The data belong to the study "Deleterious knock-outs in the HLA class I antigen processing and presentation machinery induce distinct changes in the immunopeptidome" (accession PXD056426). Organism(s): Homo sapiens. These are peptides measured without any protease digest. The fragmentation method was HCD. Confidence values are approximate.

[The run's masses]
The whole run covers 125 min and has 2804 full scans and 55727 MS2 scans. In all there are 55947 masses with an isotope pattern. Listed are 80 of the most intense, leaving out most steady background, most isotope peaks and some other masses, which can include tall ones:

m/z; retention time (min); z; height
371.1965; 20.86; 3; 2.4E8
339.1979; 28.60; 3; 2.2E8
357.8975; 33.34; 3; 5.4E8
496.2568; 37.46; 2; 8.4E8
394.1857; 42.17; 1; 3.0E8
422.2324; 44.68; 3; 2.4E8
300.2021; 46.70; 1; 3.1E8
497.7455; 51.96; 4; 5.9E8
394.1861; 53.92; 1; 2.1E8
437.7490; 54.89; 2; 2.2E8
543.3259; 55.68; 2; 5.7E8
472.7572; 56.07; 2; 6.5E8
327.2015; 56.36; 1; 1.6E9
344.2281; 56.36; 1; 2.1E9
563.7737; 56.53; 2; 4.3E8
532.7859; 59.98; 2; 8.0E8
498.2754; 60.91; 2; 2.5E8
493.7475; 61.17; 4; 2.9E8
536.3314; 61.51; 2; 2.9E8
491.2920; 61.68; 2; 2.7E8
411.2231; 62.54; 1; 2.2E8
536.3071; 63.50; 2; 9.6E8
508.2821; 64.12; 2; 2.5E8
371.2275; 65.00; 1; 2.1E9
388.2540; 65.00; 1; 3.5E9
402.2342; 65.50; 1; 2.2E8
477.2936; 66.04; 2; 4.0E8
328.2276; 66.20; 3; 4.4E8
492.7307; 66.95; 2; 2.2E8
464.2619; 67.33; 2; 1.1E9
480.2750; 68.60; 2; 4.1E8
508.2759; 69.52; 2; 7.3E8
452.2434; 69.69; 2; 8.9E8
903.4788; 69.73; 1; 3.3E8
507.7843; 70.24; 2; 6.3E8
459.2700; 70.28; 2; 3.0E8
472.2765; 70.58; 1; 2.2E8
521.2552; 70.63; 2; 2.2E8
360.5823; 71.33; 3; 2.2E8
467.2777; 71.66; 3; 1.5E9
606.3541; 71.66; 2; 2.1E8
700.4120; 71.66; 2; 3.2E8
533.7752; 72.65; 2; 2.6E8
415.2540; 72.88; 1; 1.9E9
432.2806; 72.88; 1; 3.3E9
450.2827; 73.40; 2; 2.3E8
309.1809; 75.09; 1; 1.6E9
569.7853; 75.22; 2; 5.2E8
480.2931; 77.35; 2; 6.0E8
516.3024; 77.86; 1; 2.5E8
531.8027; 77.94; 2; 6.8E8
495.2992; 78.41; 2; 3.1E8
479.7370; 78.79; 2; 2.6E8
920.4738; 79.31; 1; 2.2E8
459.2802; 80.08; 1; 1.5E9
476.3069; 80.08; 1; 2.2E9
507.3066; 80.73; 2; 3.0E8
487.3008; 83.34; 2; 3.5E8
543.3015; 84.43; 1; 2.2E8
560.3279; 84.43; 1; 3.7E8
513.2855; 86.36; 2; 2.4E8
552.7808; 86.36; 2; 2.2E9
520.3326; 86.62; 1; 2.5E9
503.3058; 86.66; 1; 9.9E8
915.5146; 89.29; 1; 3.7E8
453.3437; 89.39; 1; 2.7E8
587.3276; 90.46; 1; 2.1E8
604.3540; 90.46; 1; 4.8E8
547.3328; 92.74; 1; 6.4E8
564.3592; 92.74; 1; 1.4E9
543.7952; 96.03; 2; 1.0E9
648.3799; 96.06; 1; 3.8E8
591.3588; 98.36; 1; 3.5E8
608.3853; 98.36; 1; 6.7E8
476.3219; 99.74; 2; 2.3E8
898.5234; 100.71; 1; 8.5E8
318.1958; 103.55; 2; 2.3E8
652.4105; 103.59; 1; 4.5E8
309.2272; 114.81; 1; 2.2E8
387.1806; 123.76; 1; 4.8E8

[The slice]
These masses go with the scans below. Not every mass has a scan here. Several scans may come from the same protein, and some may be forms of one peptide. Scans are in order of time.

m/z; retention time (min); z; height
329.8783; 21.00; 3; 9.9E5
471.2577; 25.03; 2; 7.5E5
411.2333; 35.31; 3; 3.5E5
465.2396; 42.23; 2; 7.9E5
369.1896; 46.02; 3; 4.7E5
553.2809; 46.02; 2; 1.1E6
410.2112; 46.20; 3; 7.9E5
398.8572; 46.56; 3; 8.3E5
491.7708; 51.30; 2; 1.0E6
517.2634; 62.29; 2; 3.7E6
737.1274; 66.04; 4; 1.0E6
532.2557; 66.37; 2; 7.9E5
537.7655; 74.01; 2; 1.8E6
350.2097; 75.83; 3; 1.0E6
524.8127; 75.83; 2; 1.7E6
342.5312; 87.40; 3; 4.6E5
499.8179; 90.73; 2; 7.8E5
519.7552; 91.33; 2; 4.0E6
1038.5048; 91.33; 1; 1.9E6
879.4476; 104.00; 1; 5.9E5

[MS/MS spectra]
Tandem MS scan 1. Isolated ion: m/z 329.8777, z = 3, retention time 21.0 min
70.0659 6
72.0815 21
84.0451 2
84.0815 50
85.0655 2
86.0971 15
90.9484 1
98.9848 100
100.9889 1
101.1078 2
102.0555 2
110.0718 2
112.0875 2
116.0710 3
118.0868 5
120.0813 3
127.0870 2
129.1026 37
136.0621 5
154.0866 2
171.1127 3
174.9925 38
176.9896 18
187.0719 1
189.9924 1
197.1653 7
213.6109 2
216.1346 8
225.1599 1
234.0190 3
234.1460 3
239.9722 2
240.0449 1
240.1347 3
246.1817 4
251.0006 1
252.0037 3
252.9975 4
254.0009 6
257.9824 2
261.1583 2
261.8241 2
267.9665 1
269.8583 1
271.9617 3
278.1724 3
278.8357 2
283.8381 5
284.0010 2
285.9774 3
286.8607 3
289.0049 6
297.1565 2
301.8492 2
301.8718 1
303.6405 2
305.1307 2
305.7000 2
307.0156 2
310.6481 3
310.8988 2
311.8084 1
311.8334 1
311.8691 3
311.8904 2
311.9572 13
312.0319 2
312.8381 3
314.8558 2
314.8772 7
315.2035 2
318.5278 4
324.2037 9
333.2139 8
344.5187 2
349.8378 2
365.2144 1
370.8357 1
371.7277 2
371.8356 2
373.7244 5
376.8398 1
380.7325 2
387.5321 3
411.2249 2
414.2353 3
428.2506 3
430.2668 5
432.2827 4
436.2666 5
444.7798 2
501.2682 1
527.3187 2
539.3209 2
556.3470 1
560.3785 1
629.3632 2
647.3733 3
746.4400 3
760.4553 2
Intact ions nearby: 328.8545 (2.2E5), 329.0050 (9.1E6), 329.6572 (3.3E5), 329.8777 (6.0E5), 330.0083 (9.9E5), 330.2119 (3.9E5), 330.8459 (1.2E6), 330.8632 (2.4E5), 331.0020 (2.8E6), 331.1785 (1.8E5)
Fragment annotation:
72.0815 imm(V)
84.0451 imm(E-H2O)
84.0815 imm(K-NH3)
86.0971 imm(L/I)
101.1078 a1
102.0555 imm(E)
118.0868 y1
225.1599 b2-NH3
246.1817 y2
315.2035 y3-H2O
324.2037 precursor-NH3³⁺
333.2139 y3
365.2144 y7-NH3²⁺
371.7277 b7²⁺
373.7244 y7²⁺
411.2249 b4-NH3
428.2506 b4
430.2668 y8²⁺
432.2827 y4
539.3209 b5-NH3
556.3470 b5
560.3785 y5
746.4400 y7
Candidates, best first:
  KIGEKVSKV [99%]

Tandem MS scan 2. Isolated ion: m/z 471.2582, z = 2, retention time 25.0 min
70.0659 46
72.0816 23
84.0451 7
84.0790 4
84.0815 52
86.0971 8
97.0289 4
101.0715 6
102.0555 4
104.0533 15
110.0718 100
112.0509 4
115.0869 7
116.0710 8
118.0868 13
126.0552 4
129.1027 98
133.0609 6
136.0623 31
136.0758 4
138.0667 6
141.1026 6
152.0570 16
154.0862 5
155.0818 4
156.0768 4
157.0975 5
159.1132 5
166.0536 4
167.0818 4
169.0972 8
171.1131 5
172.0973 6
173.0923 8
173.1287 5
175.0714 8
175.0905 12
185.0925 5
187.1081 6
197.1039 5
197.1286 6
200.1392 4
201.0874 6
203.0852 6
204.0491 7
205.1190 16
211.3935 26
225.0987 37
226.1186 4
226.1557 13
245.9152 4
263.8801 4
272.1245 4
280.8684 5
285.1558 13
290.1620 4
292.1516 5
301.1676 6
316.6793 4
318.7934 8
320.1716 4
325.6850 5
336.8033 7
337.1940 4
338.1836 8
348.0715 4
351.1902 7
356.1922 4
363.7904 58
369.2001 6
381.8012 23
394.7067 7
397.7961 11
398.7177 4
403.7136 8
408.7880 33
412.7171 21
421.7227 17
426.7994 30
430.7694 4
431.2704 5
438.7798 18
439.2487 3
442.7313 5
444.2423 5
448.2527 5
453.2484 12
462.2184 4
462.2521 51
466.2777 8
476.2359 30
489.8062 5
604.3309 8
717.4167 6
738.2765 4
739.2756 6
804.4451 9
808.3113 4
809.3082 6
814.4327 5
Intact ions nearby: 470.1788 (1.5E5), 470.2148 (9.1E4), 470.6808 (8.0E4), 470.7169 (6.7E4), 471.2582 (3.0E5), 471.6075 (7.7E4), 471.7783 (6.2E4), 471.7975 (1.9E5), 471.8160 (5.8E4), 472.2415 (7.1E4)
Fragment annotation:
70.0659 imm(P)
72.0816 imm(V)
84.0815 imm(K-NH3)
86.0971 imm(L/I)
110.0718 imm(H)
118.0868 y1
187.1081 y2-H2O
197.1039 a2
205.1190 y2
225.0987 b2
272.1245 int PSS
292.1516 y3
316.6793 b6-H2O²⁺
320.1716 b3-H2O
325.6850 b6²⁺
338.1836 b3
369.2001 b7²⁺
403.7136 b8-H2O²⁺
412.7171 b8²⁺
462.2521 precursor-H2O²⁺
466.2777 b4
476.2359 y5
604.3309 y6
717.4167 y7
804.4451 y8
Candidates, best first:
  HSIKPSSSV [99%]

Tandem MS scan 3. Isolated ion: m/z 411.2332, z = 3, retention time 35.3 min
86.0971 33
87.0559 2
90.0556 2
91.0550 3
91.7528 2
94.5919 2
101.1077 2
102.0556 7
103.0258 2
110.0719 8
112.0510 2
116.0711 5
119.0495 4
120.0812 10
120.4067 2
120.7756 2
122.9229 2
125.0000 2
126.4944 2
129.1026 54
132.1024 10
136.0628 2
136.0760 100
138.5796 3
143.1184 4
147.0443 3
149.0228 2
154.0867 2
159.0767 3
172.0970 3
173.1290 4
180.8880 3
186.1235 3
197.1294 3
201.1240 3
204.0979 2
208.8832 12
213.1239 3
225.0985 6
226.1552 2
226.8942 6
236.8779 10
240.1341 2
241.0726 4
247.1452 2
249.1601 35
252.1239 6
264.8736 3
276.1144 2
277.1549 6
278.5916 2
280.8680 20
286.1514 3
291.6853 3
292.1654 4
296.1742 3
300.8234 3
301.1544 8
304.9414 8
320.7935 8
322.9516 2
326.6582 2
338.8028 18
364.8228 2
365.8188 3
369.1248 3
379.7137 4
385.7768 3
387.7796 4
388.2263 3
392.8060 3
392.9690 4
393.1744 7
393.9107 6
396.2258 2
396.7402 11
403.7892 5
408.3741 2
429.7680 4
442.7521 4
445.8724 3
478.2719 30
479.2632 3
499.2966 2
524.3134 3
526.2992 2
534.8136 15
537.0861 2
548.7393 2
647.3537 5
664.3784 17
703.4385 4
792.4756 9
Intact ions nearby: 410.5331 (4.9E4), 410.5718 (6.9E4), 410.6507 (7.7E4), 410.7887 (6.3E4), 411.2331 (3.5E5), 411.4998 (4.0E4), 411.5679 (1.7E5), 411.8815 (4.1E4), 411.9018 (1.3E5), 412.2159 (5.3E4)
Fragment annotation:
86.0971 imm(L/I)
87.0559 imm(N)
90.0556 y1
101.1077 imm(K)
120.0812 imm(F)
136.0760 imm(Y)
186.1235 int KG
204.0979 y2
240.1341 y4²⁺
249.1601 a2
277.1549 b2
292.1654 int YK
388.2263 y7-NH3²⁺
396.7402 y7²⁺
478.2719 y8²⁺
479.2632 y4
526.2992 y9-NH3²⁺
534.8136 y9²⁺
647.3537 y6-NH3
664.3784 y6
792.4756 y7
Candidates, best first:
  YIYKGKKFNA [99%]

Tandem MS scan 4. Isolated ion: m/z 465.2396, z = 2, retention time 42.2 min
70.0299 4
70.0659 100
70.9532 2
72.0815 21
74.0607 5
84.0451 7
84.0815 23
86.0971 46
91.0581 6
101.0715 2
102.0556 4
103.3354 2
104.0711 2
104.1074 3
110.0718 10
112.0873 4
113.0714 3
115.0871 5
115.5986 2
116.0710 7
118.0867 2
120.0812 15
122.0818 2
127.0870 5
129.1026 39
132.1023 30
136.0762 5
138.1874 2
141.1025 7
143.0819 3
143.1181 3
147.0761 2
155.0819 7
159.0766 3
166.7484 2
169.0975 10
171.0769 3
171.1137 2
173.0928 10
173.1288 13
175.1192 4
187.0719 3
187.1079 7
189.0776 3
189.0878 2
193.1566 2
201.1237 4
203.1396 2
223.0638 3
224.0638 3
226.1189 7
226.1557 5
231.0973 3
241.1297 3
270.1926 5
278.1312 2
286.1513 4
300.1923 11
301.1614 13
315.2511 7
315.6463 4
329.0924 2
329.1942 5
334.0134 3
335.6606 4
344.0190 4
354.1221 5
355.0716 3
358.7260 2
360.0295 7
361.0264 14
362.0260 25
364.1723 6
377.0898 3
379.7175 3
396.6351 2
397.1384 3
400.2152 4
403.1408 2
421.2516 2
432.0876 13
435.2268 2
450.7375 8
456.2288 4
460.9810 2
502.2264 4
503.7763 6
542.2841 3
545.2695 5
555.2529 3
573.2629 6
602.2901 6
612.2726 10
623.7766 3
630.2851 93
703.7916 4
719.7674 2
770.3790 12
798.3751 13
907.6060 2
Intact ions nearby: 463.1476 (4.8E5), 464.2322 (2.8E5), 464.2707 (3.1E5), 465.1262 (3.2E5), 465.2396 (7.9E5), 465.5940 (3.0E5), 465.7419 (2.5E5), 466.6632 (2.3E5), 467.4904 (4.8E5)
Fragment annotation:
70.0659 imm(P)
74.0607 a1
84.0451 imm(Q-NH3)
86.0971 imm(L/I)
101.0715 imm(Q)
132.1023 y1
141.1025 int AP-CO
155.0819 b2-H2O
159.0766 int AS
169.0975 int AP
173.0928 b2
203.1396 y2
226.1189 int GAP
300.1923 y3
456.2288 precursor-H2O²⁺
502.2264 b5
602.2901 a7
612.2726 b7-H2O
630.2851 b7
770.3790 a9
798.3751 b9
Candidates, best first:
  TASQNGAPAL [90%]

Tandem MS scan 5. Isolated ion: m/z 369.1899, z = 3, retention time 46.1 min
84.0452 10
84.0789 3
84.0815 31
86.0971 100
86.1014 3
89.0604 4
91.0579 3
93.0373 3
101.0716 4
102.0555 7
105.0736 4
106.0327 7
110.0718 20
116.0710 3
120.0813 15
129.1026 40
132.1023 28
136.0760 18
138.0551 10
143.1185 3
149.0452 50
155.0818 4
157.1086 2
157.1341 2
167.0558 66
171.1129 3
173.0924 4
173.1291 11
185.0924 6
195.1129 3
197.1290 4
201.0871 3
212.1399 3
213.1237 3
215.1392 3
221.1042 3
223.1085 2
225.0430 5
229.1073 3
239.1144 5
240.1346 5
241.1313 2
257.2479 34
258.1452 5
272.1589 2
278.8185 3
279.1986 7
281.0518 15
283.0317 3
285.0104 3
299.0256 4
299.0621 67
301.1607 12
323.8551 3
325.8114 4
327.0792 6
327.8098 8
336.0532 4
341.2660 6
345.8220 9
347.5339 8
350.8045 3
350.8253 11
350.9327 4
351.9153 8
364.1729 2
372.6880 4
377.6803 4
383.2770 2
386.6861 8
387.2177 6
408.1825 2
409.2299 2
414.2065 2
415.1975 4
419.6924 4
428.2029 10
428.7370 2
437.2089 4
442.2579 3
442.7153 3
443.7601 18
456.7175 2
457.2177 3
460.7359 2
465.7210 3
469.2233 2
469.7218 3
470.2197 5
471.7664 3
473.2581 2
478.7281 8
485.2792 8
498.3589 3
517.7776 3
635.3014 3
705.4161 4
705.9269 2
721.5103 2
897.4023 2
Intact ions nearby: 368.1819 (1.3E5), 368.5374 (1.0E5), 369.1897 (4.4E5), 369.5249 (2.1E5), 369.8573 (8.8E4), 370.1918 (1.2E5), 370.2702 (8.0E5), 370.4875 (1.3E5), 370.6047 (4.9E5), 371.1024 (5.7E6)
Fragment annotation:
84.0452 imm(E-H2O)
84.0815 imm(K-NH3)
86.0971 imm(L/I)
102.0555 imm(E)
110.0718 imm(H)
120.0813 imm(F)
132.1023 y1
185.0924 b3-H2O²⁺
215.1392 y2-H2O
240.1346 b2-H2O
258.1452 b2
377.6803 b6-H2O²⁺
386.6861 b6²⁺
428.2029 b7-H2O²⁺
437.2089 b7²⁺
478.7281 b8-H2O²⁺
635.3014 b5
Candidates, best first:
  KEEFTHTTL [95%]

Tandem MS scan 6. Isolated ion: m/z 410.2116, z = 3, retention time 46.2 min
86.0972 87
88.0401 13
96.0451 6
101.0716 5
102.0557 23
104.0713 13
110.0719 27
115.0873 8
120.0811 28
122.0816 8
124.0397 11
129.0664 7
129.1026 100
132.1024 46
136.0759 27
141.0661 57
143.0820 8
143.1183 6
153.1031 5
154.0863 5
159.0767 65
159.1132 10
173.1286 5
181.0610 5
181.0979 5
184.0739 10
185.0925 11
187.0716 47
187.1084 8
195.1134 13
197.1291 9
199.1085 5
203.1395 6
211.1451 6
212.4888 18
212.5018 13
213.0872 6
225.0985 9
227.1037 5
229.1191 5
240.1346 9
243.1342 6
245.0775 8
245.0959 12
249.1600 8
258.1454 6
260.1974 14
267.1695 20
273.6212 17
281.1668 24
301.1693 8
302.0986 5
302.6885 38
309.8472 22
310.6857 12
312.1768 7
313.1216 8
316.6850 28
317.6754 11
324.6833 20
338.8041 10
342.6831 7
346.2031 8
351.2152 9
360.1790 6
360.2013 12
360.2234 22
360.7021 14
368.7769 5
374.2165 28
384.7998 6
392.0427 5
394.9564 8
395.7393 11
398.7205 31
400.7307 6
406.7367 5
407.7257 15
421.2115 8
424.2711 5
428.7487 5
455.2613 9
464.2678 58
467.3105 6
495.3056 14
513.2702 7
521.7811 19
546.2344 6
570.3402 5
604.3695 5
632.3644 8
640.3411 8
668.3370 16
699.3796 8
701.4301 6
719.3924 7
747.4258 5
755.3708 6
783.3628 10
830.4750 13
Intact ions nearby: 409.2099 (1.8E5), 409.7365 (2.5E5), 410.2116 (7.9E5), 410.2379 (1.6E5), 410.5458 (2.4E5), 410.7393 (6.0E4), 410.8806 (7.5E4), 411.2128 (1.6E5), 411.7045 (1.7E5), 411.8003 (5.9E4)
Fragment annotation:
86.0972 imm(L/I)
88.0401 imm(D)
102.0557 imm(E)
132.1024 y1
159.0767 a2
187.0716 b2
260.1974 y2
302.0986 b3
309.8472 y8³⁺
406.7367 y7-H2O²⁺
455.2613 y8-H2O²⁺
464.2678 y8²⁺
513.2702 y9-NH3²⁺
521.7811 y9²⁺
668.3370 int PEERGV
701.4301 y6
830.4750 y7
Candidates, best first:
  GEDPEERGVKL [99%]

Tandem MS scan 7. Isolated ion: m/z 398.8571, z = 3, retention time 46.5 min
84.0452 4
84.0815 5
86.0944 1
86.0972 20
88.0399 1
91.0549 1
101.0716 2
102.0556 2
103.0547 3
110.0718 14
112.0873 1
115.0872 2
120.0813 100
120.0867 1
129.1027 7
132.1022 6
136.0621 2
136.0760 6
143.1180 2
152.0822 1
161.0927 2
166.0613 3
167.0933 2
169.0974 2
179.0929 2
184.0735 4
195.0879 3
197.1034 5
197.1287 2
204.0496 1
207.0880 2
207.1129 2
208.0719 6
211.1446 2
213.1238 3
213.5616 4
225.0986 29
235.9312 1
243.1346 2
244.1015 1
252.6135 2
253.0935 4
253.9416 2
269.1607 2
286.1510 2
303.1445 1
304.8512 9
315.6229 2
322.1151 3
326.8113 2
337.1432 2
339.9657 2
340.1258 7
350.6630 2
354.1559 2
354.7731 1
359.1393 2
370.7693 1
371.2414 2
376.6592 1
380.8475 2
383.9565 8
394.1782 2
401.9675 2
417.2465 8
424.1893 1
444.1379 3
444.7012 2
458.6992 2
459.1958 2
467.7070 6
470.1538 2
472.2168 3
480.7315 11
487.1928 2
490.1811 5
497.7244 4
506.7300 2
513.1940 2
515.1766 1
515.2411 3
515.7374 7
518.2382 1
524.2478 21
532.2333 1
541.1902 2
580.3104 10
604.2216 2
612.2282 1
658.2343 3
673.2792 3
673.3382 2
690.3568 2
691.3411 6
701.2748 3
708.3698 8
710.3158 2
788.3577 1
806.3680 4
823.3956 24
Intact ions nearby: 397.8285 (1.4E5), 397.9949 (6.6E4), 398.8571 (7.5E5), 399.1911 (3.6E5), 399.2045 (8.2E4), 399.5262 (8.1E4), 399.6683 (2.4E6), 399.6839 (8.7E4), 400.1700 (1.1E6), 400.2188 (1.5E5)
Fragment annotation:
84.0452 imm(E-H2O)
86.0972 imm(L/I)
88.0399 imm(D)
101.0716 imm(Q)
102.0556 imm(E)
110.0718 imm(H)
112.0873 imm(R-NH3)
120.0813 imm(F)
132.1022 y1
136.0760 imm(Y)
197.1034 int SH-CO
207.0880 int SH-H2O
207.1129 a2
225.0986 int SH
243.1346 y2-H2O
244.1015 b4²⁺
253.0935 int HD
286.1510 int RE
322.1151 int SHD-H2O
340.1258 int SHD
354.1559 b3-H2O
417.2465 y3
459.1958 b7-NH3²⁺
472.2168 y7-NH3²⁺
480.7315 y7²⁺
487.1928 b4
515.2411 y8-H2O²⁺
515.7374 y8-NH3²⁺
524.2478 y8²⁺
532.2333 b8²⁺
580.3104 y4
690.3568 y5-H2O
691.3411 y5-NH3
708.3698 y5
806.3680 y6-NH3
823.3956 y6
Candidates, best first:
  FSHDQYREL [99%]

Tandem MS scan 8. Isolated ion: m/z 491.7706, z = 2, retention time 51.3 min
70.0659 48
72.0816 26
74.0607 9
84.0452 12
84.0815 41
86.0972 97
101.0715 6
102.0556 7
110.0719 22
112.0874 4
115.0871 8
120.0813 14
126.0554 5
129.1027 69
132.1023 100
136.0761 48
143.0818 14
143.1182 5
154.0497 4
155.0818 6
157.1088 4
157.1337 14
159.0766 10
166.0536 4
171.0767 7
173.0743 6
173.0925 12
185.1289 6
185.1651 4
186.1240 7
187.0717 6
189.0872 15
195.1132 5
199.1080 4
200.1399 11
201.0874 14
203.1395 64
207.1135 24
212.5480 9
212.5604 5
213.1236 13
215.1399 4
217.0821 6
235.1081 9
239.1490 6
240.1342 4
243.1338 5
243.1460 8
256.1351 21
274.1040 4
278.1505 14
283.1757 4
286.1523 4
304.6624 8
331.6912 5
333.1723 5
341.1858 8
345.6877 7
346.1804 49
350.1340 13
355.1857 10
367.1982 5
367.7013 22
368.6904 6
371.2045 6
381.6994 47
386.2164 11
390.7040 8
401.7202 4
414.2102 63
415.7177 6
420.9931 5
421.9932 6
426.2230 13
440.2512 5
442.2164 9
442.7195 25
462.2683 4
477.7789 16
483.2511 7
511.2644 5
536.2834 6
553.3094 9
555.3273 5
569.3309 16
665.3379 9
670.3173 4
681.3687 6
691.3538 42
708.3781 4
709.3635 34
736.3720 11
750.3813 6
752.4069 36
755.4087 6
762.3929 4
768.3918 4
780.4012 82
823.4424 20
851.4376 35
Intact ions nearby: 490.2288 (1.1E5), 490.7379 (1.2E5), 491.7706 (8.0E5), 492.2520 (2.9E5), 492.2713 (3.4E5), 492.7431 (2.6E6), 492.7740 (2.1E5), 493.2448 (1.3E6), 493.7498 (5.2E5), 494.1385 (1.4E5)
Fragment annotation:
70.0659 imm(P)
74.0607 imm(T)
84.0452 imm(E-H2O)
86.0972 imm(L/I)
101.0715 imm(Q)
102.0556 imm(E)
112.0874 imm(R-NH3)
115.0871 int AA-CO
132.1023 y1
143.0818 int AA
155.0818 int TA-H2O
173.0925 int TA
185.1289 y2-H2O
195.1132 int PP
199.1080 int PT
203.1395 y2
256.1351 b4²⁺
286.1523 b2
304.6624 b5²⁺
346.1804 b6-H2O²⁺
355.1857 b6²⁺
367.1982 int PPTA
381.6994 b7-H2O²⁺
386.2164 a3
390.7040 b7²⁺
414.2102 b3
426.2230 b8²⁺
511.2644 b4
569.3309 y6
681.3687 a6
691.3538 b6-H2O
709.3635 b6
752.4069 a7
762.3929 b7-H2O
780.4012 b7
823.4424 a8
851.4376 b8
Candidates, best first:
  REQPPTAAL [99%]

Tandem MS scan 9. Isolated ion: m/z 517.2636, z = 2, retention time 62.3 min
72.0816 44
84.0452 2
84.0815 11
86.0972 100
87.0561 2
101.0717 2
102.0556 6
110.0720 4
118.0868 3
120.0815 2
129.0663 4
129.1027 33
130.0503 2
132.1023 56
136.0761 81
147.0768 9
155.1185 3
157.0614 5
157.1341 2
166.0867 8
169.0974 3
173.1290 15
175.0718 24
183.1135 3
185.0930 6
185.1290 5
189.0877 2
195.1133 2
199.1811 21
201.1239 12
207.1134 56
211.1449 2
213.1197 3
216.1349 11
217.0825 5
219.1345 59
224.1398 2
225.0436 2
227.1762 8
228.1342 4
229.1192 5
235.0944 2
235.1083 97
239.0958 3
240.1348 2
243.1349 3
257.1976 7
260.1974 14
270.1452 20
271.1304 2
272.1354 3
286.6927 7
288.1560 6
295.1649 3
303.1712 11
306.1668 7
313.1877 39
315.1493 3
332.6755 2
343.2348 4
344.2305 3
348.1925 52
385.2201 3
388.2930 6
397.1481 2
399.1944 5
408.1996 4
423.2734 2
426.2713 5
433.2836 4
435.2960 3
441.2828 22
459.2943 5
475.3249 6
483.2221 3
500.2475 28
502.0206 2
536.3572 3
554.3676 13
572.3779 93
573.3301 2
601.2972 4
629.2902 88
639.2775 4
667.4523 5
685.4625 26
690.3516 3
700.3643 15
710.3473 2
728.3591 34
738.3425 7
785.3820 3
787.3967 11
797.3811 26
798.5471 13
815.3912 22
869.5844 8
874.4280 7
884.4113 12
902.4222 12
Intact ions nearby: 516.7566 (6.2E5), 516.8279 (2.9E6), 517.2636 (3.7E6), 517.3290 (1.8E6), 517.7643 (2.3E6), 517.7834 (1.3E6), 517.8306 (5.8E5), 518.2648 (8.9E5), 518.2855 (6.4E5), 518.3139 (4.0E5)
Fragment annotation:
72.0816 imm(V)
84.0452 imm(E-H2O)
86.0972 imm(L/I)
102.0556 imm(E)
132.1023 y1
201.1239 y2-H2O
219.1345 y2
272.1354 b2
288.1560 y3-H2O
306.1668 y3
315.1493 b5²⁺
385.2201 b3
399.1944 b7-H2O²⁺
408.1996 b7²⁺
483.2221 b4-NH3
500.2475 b4
601.2972 a5
629.2902 b5
700.3643 a6
710.3473 b6-H2O
728.3591 b6
787.3967 a7
797.3811 b7-H2O
815.3912 b7
874.4280 a8
884.4113 b8-H2O
902.4222 b8
Candidates, best first:
  RDIDEVSSL [99%]

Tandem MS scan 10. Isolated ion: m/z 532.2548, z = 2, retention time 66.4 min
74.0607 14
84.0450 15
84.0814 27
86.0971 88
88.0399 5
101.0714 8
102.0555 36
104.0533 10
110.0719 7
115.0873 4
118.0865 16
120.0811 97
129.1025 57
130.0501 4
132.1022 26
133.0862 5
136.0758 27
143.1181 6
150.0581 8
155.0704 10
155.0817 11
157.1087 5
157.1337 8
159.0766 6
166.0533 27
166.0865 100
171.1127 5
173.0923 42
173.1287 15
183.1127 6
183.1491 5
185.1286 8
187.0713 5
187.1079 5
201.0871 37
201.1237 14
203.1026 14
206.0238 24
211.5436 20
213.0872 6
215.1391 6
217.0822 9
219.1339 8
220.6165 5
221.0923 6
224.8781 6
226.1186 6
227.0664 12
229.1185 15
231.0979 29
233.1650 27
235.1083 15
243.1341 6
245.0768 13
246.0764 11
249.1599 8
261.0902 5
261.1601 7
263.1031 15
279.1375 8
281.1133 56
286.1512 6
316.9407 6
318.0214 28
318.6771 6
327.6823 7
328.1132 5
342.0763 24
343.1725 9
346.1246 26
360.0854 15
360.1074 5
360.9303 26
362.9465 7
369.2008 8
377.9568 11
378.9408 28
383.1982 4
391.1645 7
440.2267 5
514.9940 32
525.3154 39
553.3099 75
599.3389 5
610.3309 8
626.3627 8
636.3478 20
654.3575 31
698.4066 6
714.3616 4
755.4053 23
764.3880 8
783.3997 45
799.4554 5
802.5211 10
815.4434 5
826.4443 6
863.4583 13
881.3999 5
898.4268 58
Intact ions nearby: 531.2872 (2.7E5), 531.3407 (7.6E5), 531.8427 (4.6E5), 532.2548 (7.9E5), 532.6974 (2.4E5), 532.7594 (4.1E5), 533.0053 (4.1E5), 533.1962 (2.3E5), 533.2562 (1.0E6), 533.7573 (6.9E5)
Fragment annotation:
74.0607 imm(T)
84.0450 imm(E-H2O)
86.0971 imm(L/I)
88.0399 imm(D)
102.0555 imm(E)
120.0811 imm(F)
166.0865 y1
220.6165 b4²⁺
263.1031 y2-H2O
281.1133 y2
286.1512 b2
318.6771 b6-H2O²⁺
327.6823 b6²⁺
328.1132 int TED-H2O
343.1725 b3
346.1246 int TED
383.1982 b7-H2O²⁺
440.2267 b4
525.3154 a5
553.3099 b5
626.3627 a6
636.3478 b6-H2O
654.3575 b6
755.4053 a7
783.3997 b7
881.3999 b8-NH3
898.4268 b8
Candidates, best first:
  REGPITEDF [90%]

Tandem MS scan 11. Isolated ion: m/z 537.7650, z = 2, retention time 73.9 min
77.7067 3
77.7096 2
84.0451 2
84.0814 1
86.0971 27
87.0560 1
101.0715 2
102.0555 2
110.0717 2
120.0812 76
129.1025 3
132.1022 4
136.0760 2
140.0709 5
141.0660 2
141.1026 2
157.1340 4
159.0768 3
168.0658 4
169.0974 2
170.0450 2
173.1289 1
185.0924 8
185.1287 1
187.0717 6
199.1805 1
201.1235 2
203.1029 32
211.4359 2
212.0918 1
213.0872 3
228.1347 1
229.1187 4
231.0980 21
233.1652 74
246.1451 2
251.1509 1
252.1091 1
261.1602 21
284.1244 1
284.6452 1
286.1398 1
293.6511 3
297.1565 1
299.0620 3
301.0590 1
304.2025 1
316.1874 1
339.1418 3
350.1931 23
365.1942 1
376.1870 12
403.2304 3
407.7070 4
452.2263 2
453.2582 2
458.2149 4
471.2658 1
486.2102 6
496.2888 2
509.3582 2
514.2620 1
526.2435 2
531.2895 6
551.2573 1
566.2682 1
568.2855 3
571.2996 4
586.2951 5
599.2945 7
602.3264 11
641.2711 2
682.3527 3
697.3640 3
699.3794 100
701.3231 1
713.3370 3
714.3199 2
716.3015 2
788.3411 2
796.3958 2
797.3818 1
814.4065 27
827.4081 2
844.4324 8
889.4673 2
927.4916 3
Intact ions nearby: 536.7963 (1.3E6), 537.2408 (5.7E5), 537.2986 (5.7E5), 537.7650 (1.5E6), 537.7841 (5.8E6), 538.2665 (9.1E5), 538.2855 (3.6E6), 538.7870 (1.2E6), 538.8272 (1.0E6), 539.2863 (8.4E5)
Fragment annotation:
84.0451 imm(E-H2O)
86.0971 imm(L/I)
87.0560 imm(N)
102.0555 imm(E)
110.0717 imm(H)
120.0812 imm(F)
132.1022 y1
203.1029 a2
213.0872 b2-H2O
228.1347 y2-H2O
229.1187 y2-NH3
231.0980 b2
246.1451 y2
297.1565 y5-NH3²⁺
339.1418 int SNH
365.1942 int NHI
452.2263 int SNHI
486.2102 int FSNH
496.2888 y4
697.3640 y6
716.3015 b6
827.4081 y7-NH3
844.4324 y7
Candidates, best first:
  TEFSNHINL [99%]

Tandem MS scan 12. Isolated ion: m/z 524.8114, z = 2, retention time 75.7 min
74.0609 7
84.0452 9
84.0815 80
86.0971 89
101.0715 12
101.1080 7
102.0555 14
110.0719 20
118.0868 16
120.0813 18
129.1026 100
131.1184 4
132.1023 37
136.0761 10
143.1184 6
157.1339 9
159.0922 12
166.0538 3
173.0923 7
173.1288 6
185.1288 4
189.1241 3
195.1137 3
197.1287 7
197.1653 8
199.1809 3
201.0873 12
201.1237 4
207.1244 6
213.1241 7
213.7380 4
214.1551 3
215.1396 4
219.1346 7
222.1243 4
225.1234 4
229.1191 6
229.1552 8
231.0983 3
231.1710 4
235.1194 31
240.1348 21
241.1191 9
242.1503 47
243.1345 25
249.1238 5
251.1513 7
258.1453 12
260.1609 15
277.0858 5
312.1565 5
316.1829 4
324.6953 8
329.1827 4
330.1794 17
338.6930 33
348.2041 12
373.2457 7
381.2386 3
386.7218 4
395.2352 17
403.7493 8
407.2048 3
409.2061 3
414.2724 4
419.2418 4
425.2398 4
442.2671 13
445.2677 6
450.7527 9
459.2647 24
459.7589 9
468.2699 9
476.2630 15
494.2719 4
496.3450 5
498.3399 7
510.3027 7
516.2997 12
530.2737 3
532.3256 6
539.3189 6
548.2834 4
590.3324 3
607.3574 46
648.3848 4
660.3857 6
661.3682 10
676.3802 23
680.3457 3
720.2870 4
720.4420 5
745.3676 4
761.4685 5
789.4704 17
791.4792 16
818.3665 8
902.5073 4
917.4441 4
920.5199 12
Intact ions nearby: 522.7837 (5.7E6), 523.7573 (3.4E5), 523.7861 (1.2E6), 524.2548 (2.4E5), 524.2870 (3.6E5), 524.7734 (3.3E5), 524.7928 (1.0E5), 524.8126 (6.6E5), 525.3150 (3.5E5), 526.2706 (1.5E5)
Fragment annotation:
84.0452 imm(E-H2O)
84.0815 imm(K-NH3)
86.0971 imm(L/I)
101.0715 imm(Q)
101.1080 a1
102.0555 imm(E)
110.0719 imm(H)
132.1023 y1
157.1339 int AL-CO
173.0923 int EA-CO
185.1288 int AL
201.0873 int EA
207.1244 int PH-CO
213.1241 b4-NH3²⁺
235.1194 int PH
240.1348 b2-H2O
241.1191 b2-NH3
242.1503 y2-H2O
243.1345 y2-NH3
251.1513 int HL
258.1453 b2
260.1609 y2
312.1565 b3-NH3
329.1827 b3
330.1794 b6-NH3²⁺
338.6930 b6²⁺
348.2041 int LPH
373.2457 y3
386.7218 b7-NH3²⁺
395.2352 b7²⁺
414.2724 a4
419.2418 int ALPH
425.2398 b4-NH3
442.2671 b4
450.7527 b8-NH3²⁺
459.2647 b8²⁺
476.2630 int PHLQ
510.3027 y4
516.2997 precursor-NH3²⁺
539.3189 b5
590.3324 y5-NH3
607.3574 y5
648.3848 a6
676.3802 b6
720.4420 y6
761.4685 a7
789.4704 b7
791.4792 y7
902.5073 y8-H2O
920.5199 y8
Candidates, best first:
  KEALPHLQI [99%]

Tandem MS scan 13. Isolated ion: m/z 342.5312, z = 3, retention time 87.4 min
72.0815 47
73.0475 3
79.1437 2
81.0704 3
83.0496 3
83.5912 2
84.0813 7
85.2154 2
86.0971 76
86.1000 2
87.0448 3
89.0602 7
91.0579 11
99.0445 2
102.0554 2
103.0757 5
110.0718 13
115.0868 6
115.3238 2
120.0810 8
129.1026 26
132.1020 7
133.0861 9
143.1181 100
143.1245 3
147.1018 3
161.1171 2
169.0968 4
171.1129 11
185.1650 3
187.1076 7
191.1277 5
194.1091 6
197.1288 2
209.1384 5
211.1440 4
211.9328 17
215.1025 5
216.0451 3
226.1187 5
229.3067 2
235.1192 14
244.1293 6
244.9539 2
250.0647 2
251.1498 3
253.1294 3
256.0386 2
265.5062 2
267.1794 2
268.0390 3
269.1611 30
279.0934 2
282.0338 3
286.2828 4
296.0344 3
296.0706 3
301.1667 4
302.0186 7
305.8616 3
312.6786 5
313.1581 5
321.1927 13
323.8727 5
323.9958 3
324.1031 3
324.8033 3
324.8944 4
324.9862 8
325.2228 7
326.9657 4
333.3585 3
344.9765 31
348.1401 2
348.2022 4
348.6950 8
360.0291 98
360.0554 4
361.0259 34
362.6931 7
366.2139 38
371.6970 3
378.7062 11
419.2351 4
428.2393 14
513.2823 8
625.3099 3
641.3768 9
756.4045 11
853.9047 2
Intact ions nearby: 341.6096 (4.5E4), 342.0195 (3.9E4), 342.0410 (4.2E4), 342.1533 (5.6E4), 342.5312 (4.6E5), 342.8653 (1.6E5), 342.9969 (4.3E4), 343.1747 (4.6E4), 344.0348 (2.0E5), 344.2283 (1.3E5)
Fragment annotation:
72.0815 imm(V)
84.0813 imm(K-NH3)
86.0971 imm(L/I)
110.0718 imm(H)
120.0810 imm(F)
132.1020 y1
143.1181 a2
171.1129 b2
187.1076 int VD-CO
215.1025 int VD
235.1192 int PH
244.1293 int DK
251.1498 y2-H2O
269.1611 y2
312.6786 y5-NH3²⁺
321.1927 y5²⁺
348.2022 y3-H2O
366.2139 y3
378.7062 y6²⁺
419.2351 y7-H2O²⁺
428.2393 y7²⁺
513.2823 y4
641.3768 y5
756.4045 y6
Candidates, best first:
  GLVDKFPHL [99%]

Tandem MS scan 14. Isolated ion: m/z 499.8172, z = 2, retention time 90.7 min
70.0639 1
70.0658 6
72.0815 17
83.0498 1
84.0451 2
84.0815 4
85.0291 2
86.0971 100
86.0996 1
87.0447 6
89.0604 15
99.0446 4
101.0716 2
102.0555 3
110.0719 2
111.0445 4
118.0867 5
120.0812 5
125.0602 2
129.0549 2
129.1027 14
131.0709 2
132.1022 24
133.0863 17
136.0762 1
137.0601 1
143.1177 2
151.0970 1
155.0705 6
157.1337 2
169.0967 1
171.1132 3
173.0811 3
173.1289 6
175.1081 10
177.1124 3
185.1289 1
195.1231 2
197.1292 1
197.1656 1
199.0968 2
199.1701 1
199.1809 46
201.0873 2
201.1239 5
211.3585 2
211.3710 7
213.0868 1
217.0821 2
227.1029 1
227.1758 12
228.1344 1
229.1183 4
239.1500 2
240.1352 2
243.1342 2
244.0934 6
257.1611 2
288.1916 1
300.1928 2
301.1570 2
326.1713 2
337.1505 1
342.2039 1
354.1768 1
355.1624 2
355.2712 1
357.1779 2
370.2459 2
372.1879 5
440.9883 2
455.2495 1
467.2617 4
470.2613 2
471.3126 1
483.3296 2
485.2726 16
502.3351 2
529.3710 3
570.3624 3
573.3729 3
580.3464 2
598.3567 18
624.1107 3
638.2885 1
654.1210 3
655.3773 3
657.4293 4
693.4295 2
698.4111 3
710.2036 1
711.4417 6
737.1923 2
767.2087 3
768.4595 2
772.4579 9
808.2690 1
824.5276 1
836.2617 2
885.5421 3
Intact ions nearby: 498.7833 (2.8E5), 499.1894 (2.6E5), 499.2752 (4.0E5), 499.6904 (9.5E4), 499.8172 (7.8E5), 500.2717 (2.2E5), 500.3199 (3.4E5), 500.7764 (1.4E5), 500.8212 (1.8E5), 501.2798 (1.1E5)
Fragment annotation:
72.0815 imm(V)
84.0451 imm(E-H2O)
84.0815 imm(K-NH3)
86.0971 imm(L/I)
102.0555 imm(E)
132.1022 y1
143.1177 int IG-CO
171.1132 int IG
199.1809 a2
227.1758 b2
243.1342 int LE
244.0934 int EN
288.1916 y3
354.1768 int ENK-H2O
357.1779 int LEN
372.1879 int ENK
470.2613 b4
485.2726 int LENK
529.3710 y5
570.3624 a5
580.3464 b5-H2O
598.3567 b5
693.4295 b6-H2O
711.4417 b6
768.4595 b7
772.4579 y7
885.5421 y8
Candidates, best first:
  LLENKIGVL [99%]

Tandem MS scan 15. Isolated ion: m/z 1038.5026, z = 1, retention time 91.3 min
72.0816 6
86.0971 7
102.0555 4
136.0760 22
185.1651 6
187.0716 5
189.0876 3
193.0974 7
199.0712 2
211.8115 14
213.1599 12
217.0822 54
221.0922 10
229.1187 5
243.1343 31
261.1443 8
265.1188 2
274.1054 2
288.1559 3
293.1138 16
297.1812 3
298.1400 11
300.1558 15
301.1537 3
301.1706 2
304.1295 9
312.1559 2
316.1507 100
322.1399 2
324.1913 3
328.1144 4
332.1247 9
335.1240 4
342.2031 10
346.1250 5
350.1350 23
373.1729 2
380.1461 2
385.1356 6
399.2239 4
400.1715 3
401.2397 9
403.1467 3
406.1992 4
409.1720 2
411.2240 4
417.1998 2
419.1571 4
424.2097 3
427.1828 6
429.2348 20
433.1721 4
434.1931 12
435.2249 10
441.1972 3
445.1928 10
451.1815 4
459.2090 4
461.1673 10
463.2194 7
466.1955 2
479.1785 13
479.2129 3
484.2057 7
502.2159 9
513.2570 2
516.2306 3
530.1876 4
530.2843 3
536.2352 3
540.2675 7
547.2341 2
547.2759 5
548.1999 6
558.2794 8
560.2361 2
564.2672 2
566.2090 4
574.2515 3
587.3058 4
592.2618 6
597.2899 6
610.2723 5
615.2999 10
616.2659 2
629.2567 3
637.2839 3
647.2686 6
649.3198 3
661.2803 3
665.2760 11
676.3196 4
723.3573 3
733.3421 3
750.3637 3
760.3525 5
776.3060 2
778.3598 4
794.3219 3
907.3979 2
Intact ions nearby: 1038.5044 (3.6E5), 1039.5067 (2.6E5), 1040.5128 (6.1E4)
Fragment annotation:
72.0816 imm(V)
86.0971 imm(L/I)
102.0555 imm(E)
136.0760 imm(Y)
189.0876 a2
217.0822 b2
243.1343 y2-H2O
261.1443 y2
288.1559 a3
300.1558 int IEG
316.1507 b3
324.1913 int EVI-H2O
332.1247 int EGY-H2O
342.2031 int EVI
350.1350 int EGY
399.2239 int VIEG
401.2397 a4
406.1992 y3-H2O
411.2240 b4-H2O
424.2097 y3
429.2348 b4
463.2194 y4-H2O
479.1785 int EGYE
530.2843 a5
540.2675 b5-H2O
558.2794 b5
587.3058 a6
592.2618 y5-H2O
597.2899 b6-H2O
610.2723 y5
615.2999 b6
723.3573 y6
750.3637 a7
760.3525 b7-H2O
778.3598 b7
907.3979 b8
Candidates, best first:
  SEVIEGYEI [99%]

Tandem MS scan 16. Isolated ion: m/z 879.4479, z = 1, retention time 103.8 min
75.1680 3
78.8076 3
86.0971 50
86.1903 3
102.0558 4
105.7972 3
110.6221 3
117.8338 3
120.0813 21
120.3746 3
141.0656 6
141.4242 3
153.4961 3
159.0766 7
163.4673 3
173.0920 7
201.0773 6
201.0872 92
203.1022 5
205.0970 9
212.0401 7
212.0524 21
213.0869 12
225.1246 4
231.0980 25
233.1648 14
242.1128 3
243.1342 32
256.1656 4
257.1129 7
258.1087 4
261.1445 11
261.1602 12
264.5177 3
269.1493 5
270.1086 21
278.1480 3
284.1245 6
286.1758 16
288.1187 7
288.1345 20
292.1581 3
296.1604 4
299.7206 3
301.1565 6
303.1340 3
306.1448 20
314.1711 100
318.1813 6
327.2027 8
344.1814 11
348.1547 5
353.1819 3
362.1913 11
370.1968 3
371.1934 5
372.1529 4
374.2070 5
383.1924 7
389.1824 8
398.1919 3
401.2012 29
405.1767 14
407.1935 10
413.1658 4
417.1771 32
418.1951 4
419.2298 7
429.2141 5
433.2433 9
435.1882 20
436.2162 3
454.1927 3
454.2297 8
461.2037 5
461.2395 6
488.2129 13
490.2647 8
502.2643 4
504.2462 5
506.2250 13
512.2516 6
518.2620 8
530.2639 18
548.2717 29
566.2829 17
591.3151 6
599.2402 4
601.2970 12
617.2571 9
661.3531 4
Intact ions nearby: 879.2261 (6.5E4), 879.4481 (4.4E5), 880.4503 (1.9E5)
Fragment annotation:
86.0971 imm(L/I)
102.0558 imm(E)
120.0813 imm(F)
141.0656 int GT-H2O
159.0766 int GT
173.0920 a2
201.0872 b2
203.1022 int TE-CO
205.0970 int FG
213.0869 int TE-H2O
231.0980 int TE
233.1648 int IF-CO
243.1342 y2-H2O
261.1445 y2
261.1602 int IF
270.1086 int GTE-H2O
286.1758 a3
288.1187 int GTE
288.1345 int FGT-H2O
306.1448 int FGT
314.1711 b3
318.1813 int IFG
344.1814 y3-H2O
362.1913 y3
401.2012 y4-H2O
419.2298 int IFGT
433.2433 a4
435.1882 int FGTE
461.2395 b4
490.2647 a5
518.2620 b5
548.2717 y5-H2O
566.2829 y5
601.2970 b6-H2O
661.3531 y6-H2O
Candidates, best first:
  AEIFGTEL [98%]

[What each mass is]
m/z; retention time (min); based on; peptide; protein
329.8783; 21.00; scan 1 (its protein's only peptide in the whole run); KIGEKVSKV; TTC33 (rests on one peptide)
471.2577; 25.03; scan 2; HSIKPSSSV; GREB1L
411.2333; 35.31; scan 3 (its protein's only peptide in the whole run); YIYKGKKFNA; YJU2 (rests on one peptide)
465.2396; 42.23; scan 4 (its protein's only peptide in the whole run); TASQNGAPAL; CUX2 (rests on one peptide)
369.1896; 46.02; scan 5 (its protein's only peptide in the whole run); KEEFTHTTL; CLCN3 (rests on one peptide)
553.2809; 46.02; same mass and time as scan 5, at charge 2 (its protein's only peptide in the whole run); KEEFTHTTL; CLCN3 (rests on one peptide)
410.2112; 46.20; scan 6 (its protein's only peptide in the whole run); GEDPEERGVKL; PSEN1 (rests on one peptide)
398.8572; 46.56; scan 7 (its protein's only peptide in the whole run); FSHDQYREL; NANS (rests on one peptide)
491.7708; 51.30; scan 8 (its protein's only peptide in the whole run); REQPPTAAL; ETAA1 (rests on one peptide)
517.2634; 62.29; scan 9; RDIDEVSSL; CCT8
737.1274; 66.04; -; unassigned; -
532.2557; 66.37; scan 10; REGPITEDF; COG6
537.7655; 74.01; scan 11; TEFSNHINL; GREB1L (or a close relative)
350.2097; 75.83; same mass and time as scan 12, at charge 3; KEALPHLQI; SKP2
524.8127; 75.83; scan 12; KEALPHLQI; SKP2
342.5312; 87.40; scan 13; GLVDKFPHL; PI4KA
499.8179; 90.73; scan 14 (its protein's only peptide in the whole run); LLENKIGVL; TDO2 (rests on one peptide)
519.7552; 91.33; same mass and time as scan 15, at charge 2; SEVIEGYEI; CCT8
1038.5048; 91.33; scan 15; SEVIEGYEI; CCT8
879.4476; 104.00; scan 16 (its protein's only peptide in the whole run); AEIFGTEL; CLP1 (rests on one peptide)

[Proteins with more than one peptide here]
- Scans 2 and 11: 2 peptides of GREB1-like protein (GREB1L, Q9C091). These scans cover residues 195-203 and 248-256 of its 1923 residues. 1 of the peptides could also come from a close relative.
- Scans 9 and 15: 2 peptides of T-complex protein 1 subunit theta (CCT8, P50990). These scans cover residues 126-134 and 155-163 of its 548 residues.